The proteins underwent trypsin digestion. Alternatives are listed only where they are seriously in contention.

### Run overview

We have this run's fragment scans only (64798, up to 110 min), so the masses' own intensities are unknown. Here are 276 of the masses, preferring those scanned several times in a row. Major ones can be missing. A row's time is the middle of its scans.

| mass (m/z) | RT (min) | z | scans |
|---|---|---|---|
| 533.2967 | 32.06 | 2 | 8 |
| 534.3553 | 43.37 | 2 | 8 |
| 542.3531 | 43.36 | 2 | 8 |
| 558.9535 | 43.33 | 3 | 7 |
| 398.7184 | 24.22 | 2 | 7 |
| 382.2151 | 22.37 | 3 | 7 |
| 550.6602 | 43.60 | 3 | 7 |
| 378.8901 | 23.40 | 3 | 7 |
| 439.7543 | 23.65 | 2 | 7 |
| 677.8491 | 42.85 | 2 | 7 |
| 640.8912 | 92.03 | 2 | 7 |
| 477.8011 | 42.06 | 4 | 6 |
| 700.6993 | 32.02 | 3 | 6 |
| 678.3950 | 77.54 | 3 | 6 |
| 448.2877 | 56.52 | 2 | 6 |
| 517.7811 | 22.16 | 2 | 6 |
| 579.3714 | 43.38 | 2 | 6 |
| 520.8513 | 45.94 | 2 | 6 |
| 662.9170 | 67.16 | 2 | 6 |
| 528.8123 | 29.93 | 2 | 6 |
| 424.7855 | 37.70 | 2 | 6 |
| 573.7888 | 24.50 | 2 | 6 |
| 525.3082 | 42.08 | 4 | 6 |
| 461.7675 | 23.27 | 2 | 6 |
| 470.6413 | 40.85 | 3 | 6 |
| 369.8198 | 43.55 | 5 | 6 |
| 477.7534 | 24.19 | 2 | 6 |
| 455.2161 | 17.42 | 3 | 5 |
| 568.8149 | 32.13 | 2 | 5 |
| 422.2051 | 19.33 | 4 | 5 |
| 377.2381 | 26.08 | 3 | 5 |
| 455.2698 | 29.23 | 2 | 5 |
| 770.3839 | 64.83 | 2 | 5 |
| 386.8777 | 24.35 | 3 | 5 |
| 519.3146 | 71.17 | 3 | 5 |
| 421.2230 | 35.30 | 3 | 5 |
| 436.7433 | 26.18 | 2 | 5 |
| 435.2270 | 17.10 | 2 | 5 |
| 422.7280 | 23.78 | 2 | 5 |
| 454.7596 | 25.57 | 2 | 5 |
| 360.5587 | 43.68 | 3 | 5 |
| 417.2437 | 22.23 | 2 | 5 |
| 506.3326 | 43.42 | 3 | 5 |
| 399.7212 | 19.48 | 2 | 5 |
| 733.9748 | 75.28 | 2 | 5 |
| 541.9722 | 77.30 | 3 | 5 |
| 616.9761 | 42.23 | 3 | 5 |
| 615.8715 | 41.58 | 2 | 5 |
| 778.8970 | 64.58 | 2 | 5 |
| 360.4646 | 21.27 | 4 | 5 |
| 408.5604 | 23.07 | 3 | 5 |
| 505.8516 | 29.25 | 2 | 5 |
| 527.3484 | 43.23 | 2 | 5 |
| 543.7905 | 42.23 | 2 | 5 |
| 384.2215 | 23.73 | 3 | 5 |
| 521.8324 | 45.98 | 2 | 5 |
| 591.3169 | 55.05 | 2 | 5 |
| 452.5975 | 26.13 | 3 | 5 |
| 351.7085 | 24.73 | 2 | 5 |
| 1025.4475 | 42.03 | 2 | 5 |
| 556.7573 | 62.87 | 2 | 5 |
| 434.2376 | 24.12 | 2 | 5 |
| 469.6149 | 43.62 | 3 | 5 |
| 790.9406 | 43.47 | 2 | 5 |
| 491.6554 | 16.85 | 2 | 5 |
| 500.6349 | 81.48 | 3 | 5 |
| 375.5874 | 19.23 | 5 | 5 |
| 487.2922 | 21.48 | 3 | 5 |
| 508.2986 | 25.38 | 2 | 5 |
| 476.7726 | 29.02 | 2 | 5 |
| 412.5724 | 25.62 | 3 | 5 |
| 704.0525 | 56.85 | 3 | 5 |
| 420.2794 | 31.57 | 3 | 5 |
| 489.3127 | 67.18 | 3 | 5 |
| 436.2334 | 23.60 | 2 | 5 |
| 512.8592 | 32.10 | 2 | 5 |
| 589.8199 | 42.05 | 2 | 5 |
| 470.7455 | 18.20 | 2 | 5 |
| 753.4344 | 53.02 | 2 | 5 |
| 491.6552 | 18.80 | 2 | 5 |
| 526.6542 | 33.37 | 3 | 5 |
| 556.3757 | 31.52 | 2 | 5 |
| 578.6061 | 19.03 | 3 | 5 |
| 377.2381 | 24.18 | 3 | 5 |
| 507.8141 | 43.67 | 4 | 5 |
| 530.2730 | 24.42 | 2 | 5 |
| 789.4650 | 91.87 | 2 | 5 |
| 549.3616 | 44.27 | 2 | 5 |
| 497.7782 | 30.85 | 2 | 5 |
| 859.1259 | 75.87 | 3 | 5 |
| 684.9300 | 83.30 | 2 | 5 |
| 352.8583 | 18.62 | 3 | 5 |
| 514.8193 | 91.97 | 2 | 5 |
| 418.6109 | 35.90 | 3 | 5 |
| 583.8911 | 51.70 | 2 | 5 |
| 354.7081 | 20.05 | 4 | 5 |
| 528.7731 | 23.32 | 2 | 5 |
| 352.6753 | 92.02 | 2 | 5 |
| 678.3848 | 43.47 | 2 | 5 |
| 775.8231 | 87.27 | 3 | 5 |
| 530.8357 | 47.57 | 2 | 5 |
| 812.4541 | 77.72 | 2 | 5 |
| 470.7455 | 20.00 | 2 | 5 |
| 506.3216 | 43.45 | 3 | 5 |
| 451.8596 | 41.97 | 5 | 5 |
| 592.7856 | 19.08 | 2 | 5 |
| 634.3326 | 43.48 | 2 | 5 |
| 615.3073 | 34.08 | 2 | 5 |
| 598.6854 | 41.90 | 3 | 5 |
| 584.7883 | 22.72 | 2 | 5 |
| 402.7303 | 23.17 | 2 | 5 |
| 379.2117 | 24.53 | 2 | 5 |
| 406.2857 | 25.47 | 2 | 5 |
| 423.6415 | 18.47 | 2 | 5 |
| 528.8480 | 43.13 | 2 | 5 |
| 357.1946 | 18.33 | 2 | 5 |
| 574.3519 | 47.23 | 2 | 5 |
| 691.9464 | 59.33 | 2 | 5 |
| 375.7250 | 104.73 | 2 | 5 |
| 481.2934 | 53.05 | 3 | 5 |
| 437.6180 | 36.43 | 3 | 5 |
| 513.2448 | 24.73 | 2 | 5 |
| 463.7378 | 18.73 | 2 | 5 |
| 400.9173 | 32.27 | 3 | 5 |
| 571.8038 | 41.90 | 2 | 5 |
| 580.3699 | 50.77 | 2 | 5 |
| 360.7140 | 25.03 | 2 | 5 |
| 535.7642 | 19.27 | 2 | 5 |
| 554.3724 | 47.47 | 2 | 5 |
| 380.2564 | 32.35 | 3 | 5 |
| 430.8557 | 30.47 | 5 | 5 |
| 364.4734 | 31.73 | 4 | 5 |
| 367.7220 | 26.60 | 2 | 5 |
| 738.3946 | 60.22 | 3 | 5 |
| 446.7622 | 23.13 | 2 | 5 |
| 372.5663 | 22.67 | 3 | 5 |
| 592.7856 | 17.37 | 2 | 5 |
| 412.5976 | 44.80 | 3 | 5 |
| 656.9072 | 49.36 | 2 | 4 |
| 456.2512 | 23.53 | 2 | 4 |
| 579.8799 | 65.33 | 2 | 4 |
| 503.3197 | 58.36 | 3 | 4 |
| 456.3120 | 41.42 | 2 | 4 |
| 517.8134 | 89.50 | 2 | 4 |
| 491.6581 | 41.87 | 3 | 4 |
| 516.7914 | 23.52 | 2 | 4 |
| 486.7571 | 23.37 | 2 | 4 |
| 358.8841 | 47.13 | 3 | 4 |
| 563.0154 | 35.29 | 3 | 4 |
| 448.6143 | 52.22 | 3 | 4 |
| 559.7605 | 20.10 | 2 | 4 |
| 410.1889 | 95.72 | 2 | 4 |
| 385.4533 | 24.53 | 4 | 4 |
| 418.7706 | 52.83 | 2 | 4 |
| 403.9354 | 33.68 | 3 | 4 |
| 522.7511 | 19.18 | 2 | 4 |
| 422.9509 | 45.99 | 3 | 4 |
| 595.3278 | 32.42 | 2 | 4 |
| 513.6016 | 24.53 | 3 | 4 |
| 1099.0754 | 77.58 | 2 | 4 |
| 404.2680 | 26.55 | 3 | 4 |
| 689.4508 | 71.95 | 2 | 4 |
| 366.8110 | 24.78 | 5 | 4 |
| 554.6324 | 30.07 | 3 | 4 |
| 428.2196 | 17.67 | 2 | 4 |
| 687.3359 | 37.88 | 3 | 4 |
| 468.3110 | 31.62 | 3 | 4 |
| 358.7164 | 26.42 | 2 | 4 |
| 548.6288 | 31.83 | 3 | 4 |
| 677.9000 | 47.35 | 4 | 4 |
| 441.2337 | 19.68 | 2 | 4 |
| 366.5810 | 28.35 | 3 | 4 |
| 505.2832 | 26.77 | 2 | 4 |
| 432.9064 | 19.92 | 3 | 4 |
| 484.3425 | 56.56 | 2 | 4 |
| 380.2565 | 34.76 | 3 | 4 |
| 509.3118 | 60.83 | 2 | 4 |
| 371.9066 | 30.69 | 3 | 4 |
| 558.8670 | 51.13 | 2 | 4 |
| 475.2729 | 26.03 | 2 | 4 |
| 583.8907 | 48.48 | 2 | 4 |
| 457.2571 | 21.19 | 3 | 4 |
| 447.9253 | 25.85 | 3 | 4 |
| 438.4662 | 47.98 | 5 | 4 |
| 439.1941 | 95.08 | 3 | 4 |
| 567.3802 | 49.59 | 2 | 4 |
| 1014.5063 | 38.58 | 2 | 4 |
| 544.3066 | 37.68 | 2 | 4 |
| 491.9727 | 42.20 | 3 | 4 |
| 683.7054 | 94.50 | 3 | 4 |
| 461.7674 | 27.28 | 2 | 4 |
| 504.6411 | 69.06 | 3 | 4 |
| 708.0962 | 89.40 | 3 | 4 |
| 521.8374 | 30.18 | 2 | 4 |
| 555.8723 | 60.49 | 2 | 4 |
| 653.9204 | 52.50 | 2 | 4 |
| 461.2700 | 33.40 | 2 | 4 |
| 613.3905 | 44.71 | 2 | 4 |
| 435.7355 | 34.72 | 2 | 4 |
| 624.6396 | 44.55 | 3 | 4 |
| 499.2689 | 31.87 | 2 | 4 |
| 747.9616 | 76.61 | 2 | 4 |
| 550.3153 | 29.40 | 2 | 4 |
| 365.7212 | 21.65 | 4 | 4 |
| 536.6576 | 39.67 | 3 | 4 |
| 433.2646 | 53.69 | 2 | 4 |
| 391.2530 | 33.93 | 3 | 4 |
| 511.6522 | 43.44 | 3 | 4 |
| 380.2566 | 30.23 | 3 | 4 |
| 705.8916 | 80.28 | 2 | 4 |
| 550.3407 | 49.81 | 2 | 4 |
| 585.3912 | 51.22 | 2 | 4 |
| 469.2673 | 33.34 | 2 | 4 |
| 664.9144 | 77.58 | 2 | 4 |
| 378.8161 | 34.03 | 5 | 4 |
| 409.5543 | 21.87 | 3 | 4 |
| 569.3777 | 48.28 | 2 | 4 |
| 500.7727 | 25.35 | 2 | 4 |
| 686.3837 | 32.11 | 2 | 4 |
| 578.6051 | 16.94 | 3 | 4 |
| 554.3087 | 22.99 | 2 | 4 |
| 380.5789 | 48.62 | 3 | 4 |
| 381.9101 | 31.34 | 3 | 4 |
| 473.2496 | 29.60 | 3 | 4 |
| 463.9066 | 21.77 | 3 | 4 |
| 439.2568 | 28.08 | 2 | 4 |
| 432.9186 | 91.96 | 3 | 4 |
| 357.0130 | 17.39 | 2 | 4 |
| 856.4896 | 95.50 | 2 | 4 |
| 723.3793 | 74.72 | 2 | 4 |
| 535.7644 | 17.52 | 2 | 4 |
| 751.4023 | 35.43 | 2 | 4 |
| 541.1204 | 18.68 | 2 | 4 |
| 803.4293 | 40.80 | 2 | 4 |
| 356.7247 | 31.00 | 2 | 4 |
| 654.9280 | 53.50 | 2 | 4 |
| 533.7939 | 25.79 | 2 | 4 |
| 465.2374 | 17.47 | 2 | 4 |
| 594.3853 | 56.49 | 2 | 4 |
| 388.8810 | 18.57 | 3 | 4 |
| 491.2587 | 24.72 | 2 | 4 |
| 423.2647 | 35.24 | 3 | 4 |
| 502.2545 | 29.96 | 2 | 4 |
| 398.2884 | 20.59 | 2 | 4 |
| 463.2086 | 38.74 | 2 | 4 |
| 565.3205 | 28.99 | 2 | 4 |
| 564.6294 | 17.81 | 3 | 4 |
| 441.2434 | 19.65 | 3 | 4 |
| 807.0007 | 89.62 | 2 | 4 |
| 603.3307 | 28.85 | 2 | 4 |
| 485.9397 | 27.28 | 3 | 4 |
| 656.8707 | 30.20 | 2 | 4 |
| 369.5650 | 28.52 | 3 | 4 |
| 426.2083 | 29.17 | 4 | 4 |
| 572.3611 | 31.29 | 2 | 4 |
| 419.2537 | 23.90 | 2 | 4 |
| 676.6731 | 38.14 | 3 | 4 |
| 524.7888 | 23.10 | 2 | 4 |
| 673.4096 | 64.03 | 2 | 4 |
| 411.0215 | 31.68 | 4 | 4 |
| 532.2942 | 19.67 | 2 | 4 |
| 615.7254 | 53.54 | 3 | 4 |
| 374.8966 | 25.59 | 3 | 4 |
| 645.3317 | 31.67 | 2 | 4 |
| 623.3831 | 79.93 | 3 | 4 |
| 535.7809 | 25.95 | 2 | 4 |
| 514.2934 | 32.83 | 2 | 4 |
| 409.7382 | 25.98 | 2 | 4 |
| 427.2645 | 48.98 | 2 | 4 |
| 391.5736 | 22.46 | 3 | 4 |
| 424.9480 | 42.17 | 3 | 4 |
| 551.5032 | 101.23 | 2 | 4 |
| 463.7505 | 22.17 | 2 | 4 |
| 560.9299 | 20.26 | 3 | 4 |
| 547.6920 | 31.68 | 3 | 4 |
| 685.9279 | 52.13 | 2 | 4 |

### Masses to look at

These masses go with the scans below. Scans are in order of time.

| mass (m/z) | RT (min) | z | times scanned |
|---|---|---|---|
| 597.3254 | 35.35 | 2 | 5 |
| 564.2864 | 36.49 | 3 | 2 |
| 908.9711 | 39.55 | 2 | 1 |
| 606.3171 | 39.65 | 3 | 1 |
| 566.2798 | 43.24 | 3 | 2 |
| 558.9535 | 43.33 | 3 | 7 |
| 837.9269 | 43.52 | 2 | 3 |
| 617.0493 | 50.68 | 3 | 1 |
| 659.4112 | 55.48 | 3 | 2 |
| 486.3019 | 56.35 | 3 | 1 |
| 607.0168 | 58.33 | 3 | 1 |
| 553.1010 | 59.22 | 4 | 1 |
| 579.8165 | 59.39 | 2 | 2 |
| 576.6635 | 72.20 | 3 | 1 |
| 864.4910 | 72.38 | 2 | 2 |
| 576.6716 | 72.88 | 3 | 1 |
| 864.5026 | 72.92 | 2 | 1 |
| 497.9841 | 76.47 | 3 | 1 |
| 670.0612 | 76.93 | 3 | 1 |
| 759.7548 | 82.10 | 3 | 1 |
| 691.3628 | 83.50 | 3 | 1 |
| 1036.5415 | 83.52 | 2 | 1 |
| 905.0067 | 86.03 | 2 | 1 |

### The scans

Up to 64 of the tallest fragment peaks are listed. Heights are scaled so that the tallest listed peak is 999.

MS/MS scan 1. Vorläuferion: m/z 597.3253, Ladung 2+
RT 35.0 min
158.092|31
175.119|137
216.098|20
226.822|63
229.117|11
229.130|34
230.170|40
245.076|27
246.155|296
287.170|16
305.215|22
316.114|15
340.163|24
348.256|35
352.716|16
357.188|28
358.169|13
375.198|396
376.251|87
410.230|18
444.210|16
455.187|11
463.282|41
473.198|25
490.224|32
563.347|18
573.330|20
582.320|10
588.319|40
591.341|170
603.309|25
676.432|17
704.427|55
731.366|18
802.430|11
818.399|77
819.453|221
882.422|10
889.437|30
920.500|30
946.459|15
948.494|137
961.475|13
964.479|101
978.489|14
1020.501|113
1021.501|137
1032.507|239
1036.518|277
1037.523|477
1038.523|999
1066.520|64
Fragment ions: y1-17 at 158.092, y1 at 175.119, int(SQ) at 216.098, int(LD) at 229.117, y2-17 at 229.130, int(DE) at 245.076, y2 at 246.155, tag ion at 305.215, int(DEA) at 316.114, a1 at 348.256, y3-18 at 357.188, y3-17 at 358.169, y3 at 375.198, b1 at 376.251, int(SQLD) at 444.210, b2 at 463.282, y4-17 at 473.198, y4 at 490.224, a3 at 563.347, b3-18 at 573.330, p-18^2 at 588.319, b3 at 591.341, y5 at 603.309, a4 at 676.432, b4 at 704.427, y6 at 731.366, b5-17 at 802.430, y7 at 818.399, b5 at 819.453, a6 at 920.500, b6 at 948.494
Leading candidate: [+304.2071]-ASQLDEAR (prob. 99%)

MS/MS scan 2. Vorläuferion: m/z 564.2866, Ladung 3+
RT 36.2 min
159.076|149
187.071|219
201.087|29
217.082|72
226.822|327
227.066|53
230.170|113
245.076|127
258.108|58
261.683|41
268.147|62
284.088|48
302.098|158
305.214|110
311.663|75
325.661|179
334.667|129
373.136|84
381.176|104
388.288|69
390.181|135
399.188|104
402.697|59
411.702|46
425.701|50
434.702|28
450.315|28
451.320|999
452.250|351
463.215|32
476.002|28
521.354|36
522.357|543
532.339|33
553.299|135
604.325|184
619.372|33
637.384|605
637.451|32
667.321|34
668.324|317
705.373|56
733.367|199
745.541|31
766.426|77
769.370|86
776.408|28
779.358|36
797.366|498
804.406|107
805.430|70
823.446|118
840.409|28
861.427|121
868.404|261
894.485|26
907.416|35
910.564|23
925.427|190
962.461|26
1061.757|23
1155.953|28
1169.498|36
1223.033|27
Fragment ions: int(GE-28) at 159.076, int(GE) at 187.071, int(EA) at 201.087, int(TD) at 217.082, int(DE-18) at 227.066, int(DE) at 245.076, int(EAG) at 258.108, y2^2 at 261.683, int(GED-18) at 284.088, int(GED) at 302.098, tag ion at 305.214, int(DEAG) at 373.136, y1 at 451.320, b1 at 452.250, y2 at 522.357, b2 at 553.299, b3-64 at 604.325, y3-18 at 619.372, y3 at 637.384, b3 at 668.324, b4-64 at 733.367, y4 at 766.426, a4 at 769.370, b4-18 at 779.358, b4 at 797.366, b5-64 at 804.406, y5-18 at 805.430, y5 at 823.446, a5 at 840.409, b6-64 at 861.427, b5 at 868.404, y6 at 894.485, b6-18 at 907.416, b6 at 925.427, b8 at 1169.498
Leading candidate: [+304.2071]-M[+15.9949]TDEAGEDAK[+304.2071] (prob. 99%)

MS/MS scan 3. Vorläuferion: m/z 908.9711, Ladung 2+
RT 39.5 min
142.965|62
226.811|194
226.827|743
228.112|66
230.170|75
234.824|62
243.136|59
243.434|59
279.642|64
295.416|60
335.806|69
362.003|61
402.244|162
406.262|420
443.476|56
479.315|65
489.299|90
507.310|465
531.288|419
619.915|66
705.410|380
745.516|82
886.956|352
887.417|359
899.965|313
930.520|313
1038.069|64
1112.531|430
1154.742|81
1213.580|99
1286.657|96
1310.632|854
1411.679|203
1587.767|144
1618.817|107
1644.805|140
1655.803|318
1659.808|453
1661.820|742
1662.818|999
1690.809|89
Fragment ions: y3 at 402.244, b1 at 406.262, a2 at 479.315, b2-18 at 489.299, b2 at 507.310, y4 at 531.288, b4 at 705.410, y8 at 887.417, p-18^2 at 899.965, b6 at 930.520, y10 at 1112.531, y11 at 1213.580, b10 at 1286.657, y12 at 1310.632, y13 at 1411.679
Leading candidate: [+304.2071]-TTPTPQPGSDEINR (prob. 99%)

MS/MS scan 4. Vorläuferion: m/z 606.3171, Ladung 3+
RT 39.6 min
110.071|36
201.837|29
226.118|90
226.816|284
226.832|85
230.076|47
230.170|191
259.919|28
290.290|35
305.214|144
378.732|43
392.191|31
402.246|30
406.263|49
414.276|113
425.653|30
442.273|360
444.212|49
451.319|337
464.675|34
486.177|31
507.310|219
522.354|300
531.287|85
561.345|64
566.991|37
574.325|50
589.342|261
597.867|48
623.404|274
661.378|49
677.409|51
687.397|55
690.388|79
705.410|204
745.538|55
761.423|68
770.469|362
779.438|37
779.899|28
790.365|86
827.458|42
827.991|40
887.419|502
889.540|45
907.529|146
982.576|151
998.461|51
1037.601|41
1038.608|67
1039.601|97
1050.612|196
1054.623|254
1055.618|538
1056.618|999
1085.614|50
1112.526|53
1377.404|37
The same neutral mass as scan 3, in a different charge state and at about the same time. Recurring here: scan 3's b1, b2, b4, y3, y4, y8 and y10.
Fragment ions: tag ion at 305.214, y3 at 402.246, b1 at 406.263, y8^2 at 444.212, b2 at 507.310, y4 at 531.287, a4 at 677.409, b4-18 at 687.397, b4 at 705.410, y7 at 790.365, y8 at 887.419, y9-17 at 998.461, y10 at 1112.526
Leading candidate: [+304.2071]-TTPTPQPGSDEINR (prob. 99%)

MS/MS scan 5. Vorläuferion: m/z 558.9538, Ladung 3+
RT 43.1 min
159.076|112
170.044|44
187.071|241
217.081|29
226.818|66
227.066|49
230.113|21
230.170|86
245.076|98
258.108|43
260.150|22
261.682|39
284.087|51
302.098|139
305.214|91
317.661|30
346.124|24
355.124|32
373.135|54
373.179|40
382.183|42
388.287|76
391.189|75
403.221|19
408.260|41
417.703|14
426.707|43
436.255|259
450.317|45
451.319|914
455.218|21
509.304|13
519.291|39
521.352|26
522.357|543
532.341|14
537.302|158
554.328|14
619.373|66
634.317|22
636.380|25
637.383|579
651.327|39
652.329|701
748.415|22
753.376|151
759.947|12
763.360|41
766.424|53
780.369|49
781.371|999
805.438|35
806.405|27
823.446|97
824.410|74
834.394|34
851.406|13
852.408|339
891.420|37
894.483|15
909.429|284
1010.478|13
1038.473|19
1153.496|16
Compared with scan 2, this peptide measures about 16.00 Da lighter. Recurring here: that scan's y1, y2, y2^2, y3, y4, y5 and y6. Shifted by that mass: scan 2's b1 to 436.255, b2 to 537.302, b3 to 652.329, b4 to 781.371, b5 to 852.408.
Fragment ions: int(GE-28) at 159.076, int(GE) at 187.071, int(TD) at 217.081, int(DE-18) at 227.066, int(DE) at 245.076, int(EAG) at 258.108, y2^2 at 261.682, int(GED-18) at 284.087, int(GED) at 302.098, tag ion at 305.214, int(TDE) at 346.124, int(DEAG) at 373.135, y5-18^2 at 403.221, a1 at 408.260, b1 at 436.255, y1 at 451.319, a2 at 509.304, b2-18 at 519.291, y2 at 522.357, b2 at 537.302, y3-18 at 619.373, b3-18 at 634.317, y3 at 637.383, b3 at 652.329, y4-18 at 748.415, a4 at 753.376, b4-18 at 763.360, y4 at 766.424, b4 at 781.371, y5-18 at 805.438, y5 at 823.446, a5 at 824.410, b5-18 at 834.394, b5 at 852.408, b6-18 at 891.420, y6 at 894.483, b6 at 909.429, a7 at 1010.478, b7 at 1038.473, b8 at 1153.496
Leading candidate: [+304.2071]-MTDEAGEDAK[+304.2071] (prob. 99%)

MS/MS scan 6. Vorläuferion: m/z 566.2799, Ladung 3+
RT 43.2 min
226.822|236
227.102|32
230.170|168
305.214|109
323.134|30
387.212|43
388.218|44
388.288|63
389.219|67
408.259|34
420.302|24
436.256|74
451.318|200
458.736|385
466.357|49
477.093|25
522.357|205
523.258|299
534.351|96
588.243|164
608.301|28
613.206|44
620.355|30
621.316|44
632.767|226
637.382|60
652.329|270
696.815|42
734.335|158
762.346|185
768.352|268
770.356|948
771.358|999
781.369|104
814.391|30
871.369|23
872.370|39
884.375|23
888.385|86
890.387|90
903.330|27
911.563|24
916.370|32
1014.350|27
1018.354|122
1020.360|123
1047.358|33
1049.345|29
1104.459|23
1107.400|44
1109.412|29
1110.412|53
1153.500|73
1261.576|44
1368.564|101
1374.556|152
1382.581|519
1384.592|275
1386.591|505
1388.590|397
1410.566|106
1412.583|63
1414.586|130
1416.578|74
Against scan 5, the neutral mass is about 21.98 Da heavier. Shared peaks include that scan's b1, b3, b4, y1, y2 and y3.
Fragment ions: tag ion at 305.214, a1 at 408.259, b1 at 436.256, y1 at 451.318, y6^2 at 458.736, y2 at 522.357, y7^2 at 523.258, y3-17 at 620.355, y3 at 637.382, b3 at 652.329, b4 at 781.369, y9 at 1261.576
Leading candidate: [+304.2071]-MTDEAGEDAK[+304.2071] plus a sodium ion in place of a proton (+21.982 Da), site not determined (prob. 90%)

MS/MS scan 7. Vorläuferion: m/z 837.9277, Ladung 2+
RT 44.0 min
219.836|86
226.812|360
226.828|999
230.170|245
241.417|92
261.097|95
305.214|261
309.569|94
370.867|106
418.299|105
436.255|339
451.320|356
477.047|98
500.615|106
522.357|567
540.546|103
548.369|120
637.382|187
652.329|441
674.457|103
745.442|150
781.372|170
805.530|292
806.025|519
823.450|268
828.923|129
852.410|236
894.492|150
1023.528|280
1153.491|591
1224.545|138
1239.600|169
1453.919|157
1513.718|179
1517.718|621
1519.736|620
The same neutral mass as scan 5, in a different charge state. The peaks in common include that scan's b4, b5, b8, y1, y2, y3, y5 and y6.
Fragment ions: tag ion at 305.214, b1 at 436.255, y1 at 451.320, y2 at 522.357, y3 at 637.382, b3 at 652.329, b4 at 781.372, y5 at 823.450, p-18^2 at 828.923, b5 at 852.410, y6 at 894.492, y7 at 1023.528, b8 at 1153.491, b9 at 1224.545, y9 at 1239.600
Leading candidate: [+304.2071]-MTDEAGEDAK[+304.2071] (prob. 99%)

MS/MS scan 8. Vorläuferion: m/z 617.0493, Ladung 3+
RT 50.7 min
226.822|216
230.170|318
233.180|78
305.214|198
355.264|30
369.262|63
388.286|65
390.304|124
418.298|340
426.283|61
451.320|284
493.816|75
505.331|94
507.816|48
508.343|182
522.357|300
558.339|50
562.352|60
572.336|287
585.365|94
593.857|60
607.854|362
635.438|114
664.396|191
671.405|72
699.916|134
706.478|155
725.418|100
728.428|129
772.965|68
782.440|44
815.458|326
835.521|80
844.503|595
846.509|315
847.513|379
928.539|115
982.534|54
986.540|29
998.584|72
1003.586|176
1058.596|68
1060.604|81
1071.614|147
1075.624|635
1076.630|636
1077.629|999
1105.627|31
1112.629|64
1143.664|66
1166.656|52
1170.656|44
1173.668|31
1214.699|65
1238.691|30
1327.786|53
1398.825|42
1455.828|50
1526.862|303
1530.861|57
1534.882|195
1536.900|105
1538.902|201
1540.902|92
Fragment ions: tag ion at 305.214, b1^2 at 369.262, b2^2 at 426.283, y1 at 451.320, y2-17 at 505.331, b3^2 at 507.816, y2 at 522.357, b4^2 at 572.336, b5^2 at 607.854, y3 at 635.438, b6^2 at 664.396, b7^2 at 699.916, y4 at 706.478, y5 at 835.521, y6 at 998.584, y7 at 1112.629, b4 at 1143.664, b5 at 1214.699, b6 at 1327.786, b7 at 1398.825
Leading candidate: [+304.2071]-K[+304.2071]NYEAIAK[+304.2071] (prob. 99%)

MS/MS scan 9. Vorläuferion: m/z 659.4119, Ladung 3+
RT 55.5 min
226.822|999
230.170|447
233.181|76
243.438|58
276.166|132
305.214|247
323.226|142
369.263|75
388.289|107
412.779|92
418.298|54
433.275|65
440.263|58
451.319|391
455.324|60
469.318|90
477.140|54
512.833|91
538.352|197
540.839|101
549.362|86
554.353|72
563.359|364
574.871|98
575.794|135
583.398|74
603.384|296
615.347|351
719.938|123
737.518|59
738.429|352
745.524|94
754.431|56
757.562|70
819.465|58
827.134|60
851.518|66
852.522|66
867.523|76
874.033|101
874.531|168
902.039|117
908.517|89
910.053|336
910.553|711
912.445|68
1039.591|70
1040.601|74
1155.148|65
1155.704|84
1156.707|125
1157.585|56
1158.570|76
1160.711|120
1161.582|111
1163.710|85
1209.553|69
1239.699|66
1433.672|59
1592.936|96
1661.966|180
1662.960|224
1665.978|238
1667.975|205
Fragment ions: tag ion at 305.214, b1^2 at 369.263, b2^2 at 412.779, y1 at 451.319, b3^2 at 469.318, b4^2 at 512.833, y2 at 538.352, b5-18^2 at 554.353, b5^2 at 563.359, b8^2 at 719.938, b1 at 737.518, y4 at 738.429, y5 at 851.518, y5+i at 852.522, y7 at 1039.591, y7+i at 1040.601, y9 at 1239.699
Leading candidate: [+304.2071]-K[+304.2071]SISTIAESK[+304.2071] (prob. 99%)

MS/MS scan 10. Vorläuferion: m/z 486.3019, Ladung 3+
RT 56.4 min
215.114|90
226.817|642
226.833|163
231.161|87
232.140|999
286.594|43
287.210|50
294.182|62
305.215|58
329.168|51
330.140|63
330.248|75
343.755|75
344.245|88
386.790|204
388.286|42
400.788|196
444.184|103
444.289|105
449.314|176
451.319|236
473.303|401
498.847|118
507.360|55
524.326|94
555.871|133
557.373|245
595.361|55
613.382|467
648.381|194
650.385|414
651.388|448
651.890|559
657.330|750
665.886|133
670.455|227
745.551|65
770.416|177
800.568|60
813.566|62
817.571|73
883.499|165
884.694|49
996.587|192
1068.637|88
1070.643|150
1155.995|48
Fragment ions: y2-17 at 215.114, b1^2 at 231.161, y2 at 232.140, tag ion at 305.215, y6^2 at 329.168, y3-17 at 330.140, b3^2 at 344.245, b4^2 at 400.788, y4-17 at 444.184, b5^2 at 449.314, b6^2 at 498.847, b7^2 at 555.871, b2-17 at 557.373, b8^2 at 613.382, y6 at 657.330, b3-17 at 670.455, y7 at 770.416, b4 at 800.568, y8 at 883.499, y9 at 996.587
Leading candidate: [+304.2071]-RIILPVNDGR (prob. 99%)

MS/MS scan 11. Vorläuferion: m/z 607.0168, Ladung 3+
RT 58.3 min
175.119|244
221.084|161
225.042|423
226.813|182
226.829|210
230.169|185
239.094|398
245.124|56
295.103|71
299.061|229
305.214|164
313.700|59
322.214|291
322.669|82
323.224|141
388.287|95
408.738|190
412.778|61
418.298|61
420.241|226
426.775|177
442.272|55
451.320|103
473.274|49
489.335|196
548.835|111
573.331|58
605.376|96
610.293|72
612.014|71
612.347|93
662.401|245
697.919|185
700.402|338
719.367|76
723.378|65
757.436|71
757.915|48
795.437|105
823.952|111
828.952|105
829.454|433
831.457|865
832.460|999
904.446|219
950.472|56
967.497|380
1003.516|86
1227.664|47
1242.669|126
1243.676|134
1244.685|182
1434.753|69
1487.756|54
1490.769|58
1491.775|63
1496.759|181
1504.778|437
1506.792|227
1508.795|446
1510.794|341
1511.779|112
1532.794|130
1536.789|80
Fragment ions: y1 at 175.119, y2-17 at 245.124, tag ion at 305.214, b1 at 420.241, b2^2 at 426.775, b4^2 at 548.835, b5^2 at 605.376, y5 at 610.293, b6^2 at 662.401, b7^2 at 697.919, y9^2 at 700.402, y6 at 723.378, y8-17 at 950.472, y8 at 967.497
Leading candidate: [+304.2071]-DK[+304.2071]PFLNAYSR (prob. 99%)

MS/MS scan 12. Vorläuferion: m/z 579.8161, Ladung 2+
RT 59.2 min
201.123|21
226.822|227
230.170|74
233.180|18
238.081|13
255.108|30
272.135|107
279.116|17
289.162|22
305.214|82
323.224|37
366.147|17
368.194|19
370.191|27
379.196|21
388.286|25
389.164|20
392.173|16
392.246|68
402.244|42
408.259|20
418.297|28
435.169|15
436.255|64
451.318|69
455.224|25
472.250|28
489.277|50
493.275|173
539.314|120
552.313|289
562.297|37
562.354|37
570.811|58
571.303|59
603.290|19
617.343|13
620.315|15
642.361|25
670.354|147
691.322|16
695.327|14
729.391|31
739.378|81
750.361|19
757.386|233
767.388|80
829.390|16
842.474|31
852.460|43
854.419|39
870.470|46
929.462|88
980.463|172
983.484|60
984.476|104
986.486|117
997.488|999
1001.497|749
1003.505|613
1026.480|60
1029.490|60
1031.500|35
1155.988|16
Fragment ions: y2-17 at 272.135, y2 at 289.162, tag ion at 305.214, int(FMS) at 366.147, b1 at 392.246, y3 at 402.244, y4-17 at 472.250, y4 at 489.277, b2 at 539.314, p-18^2 at 570.811, p-17^2 at 571.303, y5-17 at 603.290, y5 at 620.315, a3 at 642.361, b3 at 670.354, a4 at 729.391, b4-18 at 739.378, y6-17 at 750.361, b4 at 757.386, y6 at 767.388, a5 at 842.474, b5-18 at 852.460, b5 at 870.470
Leading candidate: [+304.2071]-SFMSLNR (prob. 99%)

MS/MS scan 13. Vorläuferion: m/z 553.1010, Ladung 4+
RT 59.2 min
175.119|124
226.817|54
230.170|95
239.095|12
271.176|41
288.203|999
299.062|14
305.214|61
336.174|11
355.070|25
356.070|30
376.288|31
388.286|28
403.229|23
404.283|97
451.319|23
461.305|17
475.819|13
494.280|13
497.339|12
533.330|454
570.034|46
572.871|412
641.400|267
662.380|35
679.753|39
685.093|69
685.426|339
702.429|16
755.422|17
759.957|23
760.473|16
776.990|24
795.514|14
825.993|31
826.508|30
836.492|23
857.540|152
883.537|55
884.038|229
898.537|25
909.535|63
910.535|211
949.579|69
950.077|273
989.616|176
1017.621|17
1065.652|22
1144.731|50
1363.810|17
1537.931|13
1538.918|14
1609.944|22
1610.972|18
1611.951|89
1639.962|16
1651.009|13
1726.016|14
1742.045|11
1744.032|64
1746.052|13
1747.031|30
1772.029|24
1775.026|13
Fragment ions: y1 at 175.119, y2-17 at 271.176, y2 at 288.203, tag ion at 305.214, a1 at 376.288, y3 at 403.229, b1 at 404.283, b2 at 461.305, b4^2 at 475.819, b5^2 at 533.330, b8^3 at 570.034, y7^2 at 572.871, b10^3 at 641.400, int(GGK[+304.2071]D) at 662.380, int(PIK[+304.2071]VD) at 857.540, b5 at 1065.652, y7 at 1144.731
Leading candidate: [+304.2071]-VGGK[+304.2071]DPIK[+304.2071]VDIR (prob. 99%)

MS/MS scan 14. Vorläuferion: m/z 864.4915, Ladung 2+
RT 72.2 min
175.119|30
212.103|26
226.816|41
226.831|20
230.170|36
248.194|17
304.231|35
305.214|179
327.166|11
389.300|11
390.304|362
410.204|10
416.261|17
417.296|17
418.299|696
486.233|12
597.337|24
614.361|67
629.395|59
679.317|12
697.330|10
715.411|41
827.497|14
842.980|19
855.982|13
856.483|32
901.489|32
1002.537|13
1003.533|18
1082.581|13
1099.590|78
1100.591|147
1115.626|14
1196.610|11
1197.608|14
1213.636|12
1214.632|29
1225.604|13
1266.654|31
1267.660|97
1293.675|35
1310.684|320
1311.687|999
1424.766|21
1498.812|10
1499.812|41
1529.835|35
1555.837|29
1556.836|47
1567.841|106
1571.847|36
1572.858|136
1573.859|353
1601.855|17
Fragment ions: y1 at 175.119, int(PN) at 212.103, tag ion at 305.214, int(PTAG) at 327.166, a1 at 390.304, int(PNPT) at 410.204, y4 at 416.261, b1 at 418.299, int(PTWT) at 486.233, y6-17 at 597.337, y6 at 614.361, b3 at 629.395, int(PNPTWT) at 697.330, y7 at 715.411, b5 at 827.497, p-17^2 at 855.982, y8 at 901.489, y9 at 1002.537, y10 at 1099.590, y11-17 at 1196.610, y11-17+i at 1197.608, y11 at 1213.636, y12 at 1310.684
Leading candidate: [+304.2071]-IPNPTWTPTAGIR (prob. 99%)

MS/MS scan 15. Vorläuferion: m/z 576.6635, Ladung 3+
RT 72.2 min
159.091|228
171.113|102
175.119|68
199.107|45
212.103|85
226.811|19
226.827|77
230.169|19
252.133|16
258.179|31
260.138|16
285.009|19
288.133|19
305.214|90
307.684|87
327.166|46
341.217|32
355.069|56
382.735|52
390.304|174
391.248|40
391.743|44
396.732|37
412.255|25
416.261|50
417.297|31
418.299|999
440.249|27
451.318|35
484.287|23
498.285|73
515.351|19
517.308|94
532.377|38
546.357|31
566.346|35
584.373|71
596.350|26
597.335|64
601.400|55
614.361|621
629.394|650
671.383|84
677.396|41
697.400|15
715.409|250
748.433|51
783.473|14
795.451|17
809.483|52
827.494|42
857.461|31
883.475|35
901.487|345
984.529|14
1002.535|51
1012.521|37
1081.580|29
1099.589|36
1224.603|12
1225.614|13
Same neutral mass as scan 14, at another charge and at about the same time. Shared peaks include scan 14's b5, y1, y4, y6, y7, y8, y9 and y10.
Fragment ions: immonium W at 159.091, int(GI) at 171.113, y1 at 175.119, int(PT) at 199.107, int(PN) at 212.103, int(TW-28) at 260.138, int(TW) at 288.133, tag ion at 305.214, y6^2 at 307.684, int(PTAG) at 327.166, a1 at 390.304, y4 at 416.261, b1 at 418.299, int(PTAGI) at 440.249, b2 at 515.351, y5 at 517.308, y6-18 at 596.350, y6-17 at 597.335, a3 at 601.400, y6 at 614.361, b3 at 629.394, y7-18 at 697.400, y7 at 715.409, b5-18 at 809.483, b5 at 827.494, y8-18 at 883.475, y8 at 901.487, y9-18 at 984.529, y9 at 1002.535, y10-18 at 1081.580, y10 at 1099.589
Leading candidate: [+304.2071]-IPNPTWTPTAGIR (prob. 99%)

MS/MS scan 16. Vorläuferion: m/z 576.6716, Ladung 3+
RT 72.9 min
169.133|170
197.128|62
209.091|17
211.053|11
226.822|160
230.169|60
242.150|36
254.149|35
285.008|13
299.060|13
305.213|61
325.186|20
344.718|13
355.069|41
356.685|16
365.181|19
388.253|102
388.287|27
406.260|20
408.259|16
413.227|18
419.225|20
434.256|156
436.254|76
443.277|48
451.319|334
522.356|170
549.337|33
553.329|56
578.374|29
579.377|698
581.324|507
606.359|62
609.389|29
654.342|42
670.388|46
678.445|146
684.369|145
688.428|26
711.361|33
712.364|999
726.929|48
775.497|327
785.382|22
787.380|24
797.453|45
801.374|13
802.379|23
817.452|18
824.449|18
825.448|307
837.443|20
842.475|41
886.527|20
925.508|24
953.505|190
Fragment ions: int(PV-28) at 169.133, int(PV) at 197.128, int(IQ) at 242.150, int(PVG) at 254.149, tag ion at 305.213, int(QPV) at 325.186, y5^2 at 388.253, a1 at 406.260, b1 at 434.256, y1 at 451.319, y2 at 522.356, a2 at 553.329, y3 at 579.377, b2 at 581.324, y4 at 678.445, a3 at 684.369, b3 at 712.364, y5 at 775.497, a4 at 797.453, b4 at 825.448, y6-17 at 886.527, a5 at 925.508, b5 at 953.505
Leading candidate: [+304.2071]-EFMIQPVGAK[+304.2071] (prob. 99%)

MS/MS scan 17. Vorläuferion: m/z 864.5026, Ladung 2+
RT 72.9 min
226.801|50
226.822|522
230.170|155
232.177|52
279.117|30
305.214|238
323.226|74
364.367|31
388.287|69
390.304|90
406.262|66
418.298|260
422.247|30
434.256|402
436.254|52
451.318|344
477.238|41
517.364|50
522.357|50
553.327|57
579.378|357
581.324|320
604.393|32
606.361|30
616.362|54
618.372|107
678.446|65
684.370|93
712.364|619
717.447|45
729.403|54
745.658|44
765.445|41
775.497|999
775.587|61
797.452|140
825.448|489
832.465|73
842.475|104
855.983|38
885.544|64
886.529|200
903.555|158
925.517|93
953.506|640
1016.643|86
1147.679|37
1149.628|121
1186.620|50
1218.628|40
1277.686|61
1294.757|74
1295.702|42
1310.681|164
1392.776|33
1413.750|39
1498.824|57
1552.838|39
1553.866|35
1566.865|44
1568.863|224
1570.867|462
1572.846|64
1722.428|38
Same neutral mass as scan 16, at another charge and at about the same time. Shared peaks include that scan's b3, b4, b5, y1, y2, y3, y4 and y5.
Fragment ions: int(FM) at 279.117, tag ion at 305.214, a1 at 406.262, b1 at 434.256, y1 at 451.318, y2 at 522.357, a2 at 553.327, y3 at 579.378, b2 at 581.324, y4 at 678.446, a3 at 684.370, b3 at 712.364, y5 at 775.497, a4 at 797.452, b4 at 825.448, p-17^2 at 855.983, y6-17 at 886.529, y6 at 903.555, a5 at 925.517, b5 at 953.506, y7 at 1016.643, y8 at 1147.679, b7 at 1149.628, b9 at 1277.686, y9 at 1294.757
Leading candidate: [+304.2071]-EFMIQPVGAK[+304.2071] (prob. 99%)

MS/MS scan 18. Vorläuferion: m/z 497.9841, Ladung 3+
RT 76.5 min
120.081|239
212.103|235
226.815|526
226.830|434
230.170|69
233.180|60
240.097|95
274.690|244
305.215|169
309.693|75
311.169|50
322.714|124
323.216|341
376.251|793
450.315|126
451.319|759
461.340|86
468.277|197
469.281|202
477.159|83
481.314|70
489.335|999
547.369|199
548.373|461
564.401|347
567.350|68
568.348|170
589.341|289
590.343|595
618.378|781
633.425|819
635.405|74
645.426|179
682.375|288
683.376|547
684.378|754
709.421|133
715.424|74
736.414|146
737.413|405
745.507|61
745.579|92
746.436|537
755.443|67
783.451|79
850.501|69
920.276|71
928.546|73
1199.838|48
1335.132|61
Fragment ions: nothing assigned
Leading candidate: unassigned

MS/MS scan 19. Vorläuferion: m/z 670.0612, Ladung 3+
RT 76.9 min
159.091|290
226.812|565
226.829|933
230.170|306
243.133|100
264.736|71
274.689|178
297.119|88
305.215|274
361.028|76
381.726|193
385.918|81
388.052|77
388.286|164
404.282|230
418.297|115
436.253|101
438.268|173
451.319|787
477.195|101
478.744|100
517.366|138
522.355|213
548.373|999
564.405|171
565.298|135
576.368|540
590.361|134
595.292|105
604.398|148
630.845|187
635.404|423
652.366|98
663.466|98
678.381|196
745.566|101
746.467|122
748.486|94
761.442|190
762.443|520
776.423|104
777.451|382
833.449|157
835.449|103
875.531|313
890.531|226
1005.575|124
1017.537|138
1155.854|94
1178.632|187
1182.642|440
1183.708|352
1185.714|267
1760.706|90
Fragment ions: immonium W at 159.091, y2^2 at 274.689, tag ion at 305.215, y1 at 451.319, y2 at 548.373, b3 at 576.368, y3 at 635.404, y4 at 748.486, b4 at 762.443, b5 at 875.531
Leading candidate: [+304.2071]-GTIWLEGQAISPK[+304.2071] (prob. 98%)

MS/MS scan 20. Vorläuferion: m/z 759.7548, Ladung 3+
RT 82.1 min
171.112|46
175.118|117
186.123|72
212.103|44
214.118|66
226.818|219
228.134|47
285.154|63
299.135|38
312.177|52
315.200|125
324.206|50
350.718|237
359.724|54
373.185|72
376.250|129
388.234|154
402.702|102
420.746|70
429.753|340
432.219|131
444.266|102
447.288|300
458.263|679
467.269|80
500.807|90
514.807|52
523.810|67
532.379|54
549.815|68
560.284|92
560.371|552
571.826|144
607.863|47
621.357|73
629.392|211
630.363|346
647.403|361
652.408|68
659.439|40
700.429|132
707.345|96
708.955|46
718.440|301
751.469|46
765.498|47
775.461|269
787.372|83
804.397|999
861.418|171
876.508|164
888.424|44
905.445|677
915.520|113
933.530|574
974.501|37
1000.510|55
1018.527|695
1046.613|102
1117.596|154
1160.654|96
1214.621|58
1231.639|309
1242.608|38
Fragment ions: int(GI) at 171.112, y1 at 175.118, int(NV-28) at 186.123, int(NV) at 214.118, int(IN) at 228.134, int(GIN) at 285.154, int(PFQ) at 373.185, b1 at 376.250, y7^2 at 402.702, y4 at 432.219, b2 at 447.288, a3 at 532.379, b3 at 560.371, b4-18 at 629.392, b4 at 647.403, b5-18 at 700.429, y6 at 707.345, b5 at 718.440, b6 at 775.461, y7-17 at 787.372, y7 at 804.397, b7 at 876.508, y8-17 at 888.424, y8 at 905.445, b8-18 at 915.520, b8 at 933.530, y9-18 at 1000.510, y9 at 1018.527, b9 at 1046.613, y10 at 1117.596, b10 at 1160.654, y11-17 at 1214.621, y11 at 1231.639
Leading candidate: [+304.2071]-AAISAGTGINVLTPFQGAER (prob. 99%)

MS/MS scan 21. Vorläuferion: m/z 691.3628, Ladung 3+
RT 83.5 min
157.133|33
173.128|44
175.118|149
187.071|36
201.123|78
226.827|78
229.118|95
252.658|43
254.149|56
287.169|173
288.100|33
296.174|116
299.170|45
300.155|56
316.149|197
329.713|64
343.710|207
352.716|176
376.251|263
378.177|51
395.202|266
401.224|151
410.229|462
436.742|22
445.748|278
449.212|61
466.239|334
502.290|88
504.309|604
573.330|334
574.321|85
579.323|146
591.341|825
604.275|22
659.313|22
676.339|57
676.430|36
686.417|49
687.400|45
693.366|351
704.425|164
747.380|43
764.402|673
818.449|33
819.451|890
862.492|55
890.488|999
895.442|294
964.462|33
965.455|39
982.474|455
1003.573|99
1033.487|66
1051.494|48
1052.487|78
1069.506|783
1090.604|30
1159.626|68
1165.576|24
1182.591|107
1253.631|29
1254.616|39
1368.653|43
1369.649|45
Fragment ions: int(SL-28) at 173.128, y1 at 175.118, int(DA) at 187.071, int(SL) at 201.123, int(LD) at 229.118, int(ANI) at 299.170, int(LDA) at 300.155, int(SLD) at 316.149, b1 at 376.251, y3-17 at 378.177, y3 at 395.202, y4-17 at 449.212, y4 at 466.239, b2 at 504.309, b3-18 at 573.330, y5 at 579.323, b3 at 591.341, y6-17 at 676.339, a4 at 676.430, b4-18 at 686.417, b4-17 at 687.400, y6 at 693.366, b4 at 704.425, y7-17 at 747.380, y7 at 764.402, b5 at 819.451, a6 at 862.492, b6 at 890.488, y8 at 895.442, y9-18 at 964.462, y9-17 at 965.455, y9 at 982.474, b7 at 1003.573, y10-18 at 1051.494, y10-17 at 1052.487, y10 at 1069.506, b8 at 1090.604, b9-18 at 1159.626, y11 at 1182.591, y12 at 1253.631, y13 at 1368.653, y13+i at 1369.649
Leading candidate: [+304.2071]-AQSLDALSSMANIAGYR (prob. 99%)

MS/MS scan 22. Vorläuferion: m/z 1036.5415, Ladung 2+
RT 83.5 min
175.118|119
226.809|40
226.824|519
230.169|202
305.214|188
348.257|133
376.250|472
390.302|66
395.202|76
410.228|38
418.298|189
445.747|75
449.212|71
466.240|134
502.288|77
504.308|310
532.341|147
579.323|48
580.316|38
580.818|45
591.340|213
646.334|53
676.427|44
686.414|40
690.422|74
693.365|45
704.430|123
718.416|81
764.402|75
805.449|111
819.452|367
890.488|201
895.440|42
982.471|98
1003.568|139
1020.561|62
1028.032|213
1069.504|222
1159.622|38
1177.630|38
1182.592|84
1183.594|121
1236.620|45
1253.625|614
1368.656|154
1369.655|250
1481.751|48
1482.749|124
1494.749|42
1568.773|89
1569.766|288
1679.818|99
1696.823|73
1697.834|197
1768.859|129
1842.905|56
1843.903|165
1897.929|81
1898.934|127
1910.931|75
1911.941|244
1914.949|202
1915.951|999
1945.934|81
Same neutral mass as scan 21, in a different charge state and at about the same time. The peaks in common include that scan's y6, y7, y8, y9, y10, y11, y12 and y13.
Fragment ions: y1 at 175.118, tag ion at 305.214, a1 at 348.257, b1 at 376.250, y3 at 395.202, y4-17 at 449.212, y4 at 466.240, b2 at 504.308, y5 at 579.323, b3 at 591.340, a4 at 676.427, b4-18 at 686.414, y6 at 693.365, b4 at 704.430, y7 at 764.402, b5 at 819.452, b6 at 890.488, y8 at 895.440, y9 at 982.471, b7 at 1003.568, p-17^2 at 1028.032, y10 at 1069.504, b9-18 at 1159.622, b9 at 1177.630, y11 at 1182.592, y11+i at 1183.594, y12 at 1253.625, y13 at 1368.656, y13+i at 1369.655, y14 at 1481.751, y15 at 1568.773, y16-17 at 1679.818, y16 at 1696.823
Leading candidate: [+304.2071]-AQSLDALSSMANIAGYR (prob. 99%)

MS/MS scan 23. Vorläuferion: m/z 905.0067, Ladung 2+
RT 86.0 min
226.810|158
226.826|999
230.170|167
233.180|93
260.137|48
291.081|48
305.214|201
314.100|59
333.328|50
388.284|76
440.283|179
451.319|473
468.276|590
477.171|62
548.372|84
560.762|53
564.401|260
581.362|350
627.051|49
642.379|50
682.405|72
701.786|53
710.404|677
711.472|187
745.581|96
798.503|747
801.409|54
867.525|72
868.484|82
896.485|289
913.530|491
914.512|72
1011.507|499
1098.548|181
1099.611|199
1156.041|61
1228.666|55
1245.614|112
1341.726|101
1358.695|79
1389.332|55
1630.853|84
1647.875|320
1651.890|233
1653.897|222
Fragment ions: tag ion at 305.214, a1 at 440.283, y1 at 451.319, b1 at 468.276, y2 at 564.401, b2 at 581.362, a3 at 682.405, b3 at 710.404, y3 at 711.472, y4 at 798.503, a4 at 868.484, b4 at 896.485, y5 at 913.530, b5 at 1011.507, b6 at 1098.548, y6 at 1099.611, y7 at 1228.666, b7 at 1245.614, y8 at 1341.726, b8 at 1358.695
Leading candidate: [+304.2071]-YLEWN[+0.9840]SFLK[+304.2071] (prob. 99%)

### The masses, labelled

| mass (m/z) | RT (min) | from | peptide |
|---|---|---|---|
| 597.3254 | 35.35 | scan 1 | [+304.2071]-ASQLDEAR |
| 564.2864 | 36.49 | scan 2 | [+304.2071]-M[+15.9949]TDEAGEDAK[+304.2071] |
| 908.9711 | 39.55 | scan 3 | [+304.2071]-TTPTPQPGSDEINR |
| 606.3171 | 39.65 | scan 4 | [+304.2071]-TTPTPQPGSDEINR |
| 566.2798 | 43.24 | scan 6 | [+304.2071]-MTDEAGEDAK[+304.2071] with a sodium ion in place of a proton (+21.982 Da); the site is not settled |
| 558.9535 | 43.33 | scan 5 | [+304.2071]-MTDEAGEDAK[+304.2071] |
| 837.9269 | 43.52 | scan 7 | [+304.2071]-MTDEAGEDAK[+304.2071] |
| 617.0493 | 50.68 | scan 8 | [+304.2071]-K[+304.2071]NYEAIAK[+304.2071] |
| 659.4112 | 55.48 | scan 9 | [+304.2071]-K[+304.2071]SISTIAESK[+304.2071] |
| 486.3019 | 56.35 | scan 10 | [+304.2071]-RIILPVNDGR |
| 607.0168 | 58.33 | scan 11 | [+304.2071]-DK[+304.2071]PFLNAYSR |
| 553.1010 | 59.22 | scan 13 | [+304.2071]-VGGK[+304.2071]DPIK[+304.2071]VDIR |
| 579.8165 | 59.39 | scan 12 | [+304.2071]-SFMSLNR |
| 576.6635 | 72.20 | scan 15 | [+304.2071]-IPNPTWTPTAGIR |
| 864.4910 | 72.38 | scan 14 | [+304.2071]-IPNPTWTPTAGIR |
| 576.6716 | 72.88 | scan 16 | [+304.2071]-EFMIQPVGAK[+304.2071] |
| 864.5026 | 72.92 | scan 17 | [+304.2071]-EFMIQPVGAK[+304.2071] |
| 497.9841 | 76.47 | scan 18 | unknown |
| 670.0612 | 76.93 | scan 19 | [+304.2071]-GTIWLEGQAISPK[+304.2071] |
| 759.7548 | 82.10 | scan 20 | [+304.2071]-AAISAGTGINVLTPFQGAER |
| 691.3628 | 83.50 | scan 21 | [+304.2071]-AQSLDALSSMANIAGYR |
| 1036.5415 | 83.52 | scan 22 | [+304.2071]-AQSLDALSSMANIAGYR |
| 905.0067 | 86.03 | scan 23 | [+304.2071]-YLEWN[+0.9840]SFLK[+304.2071] |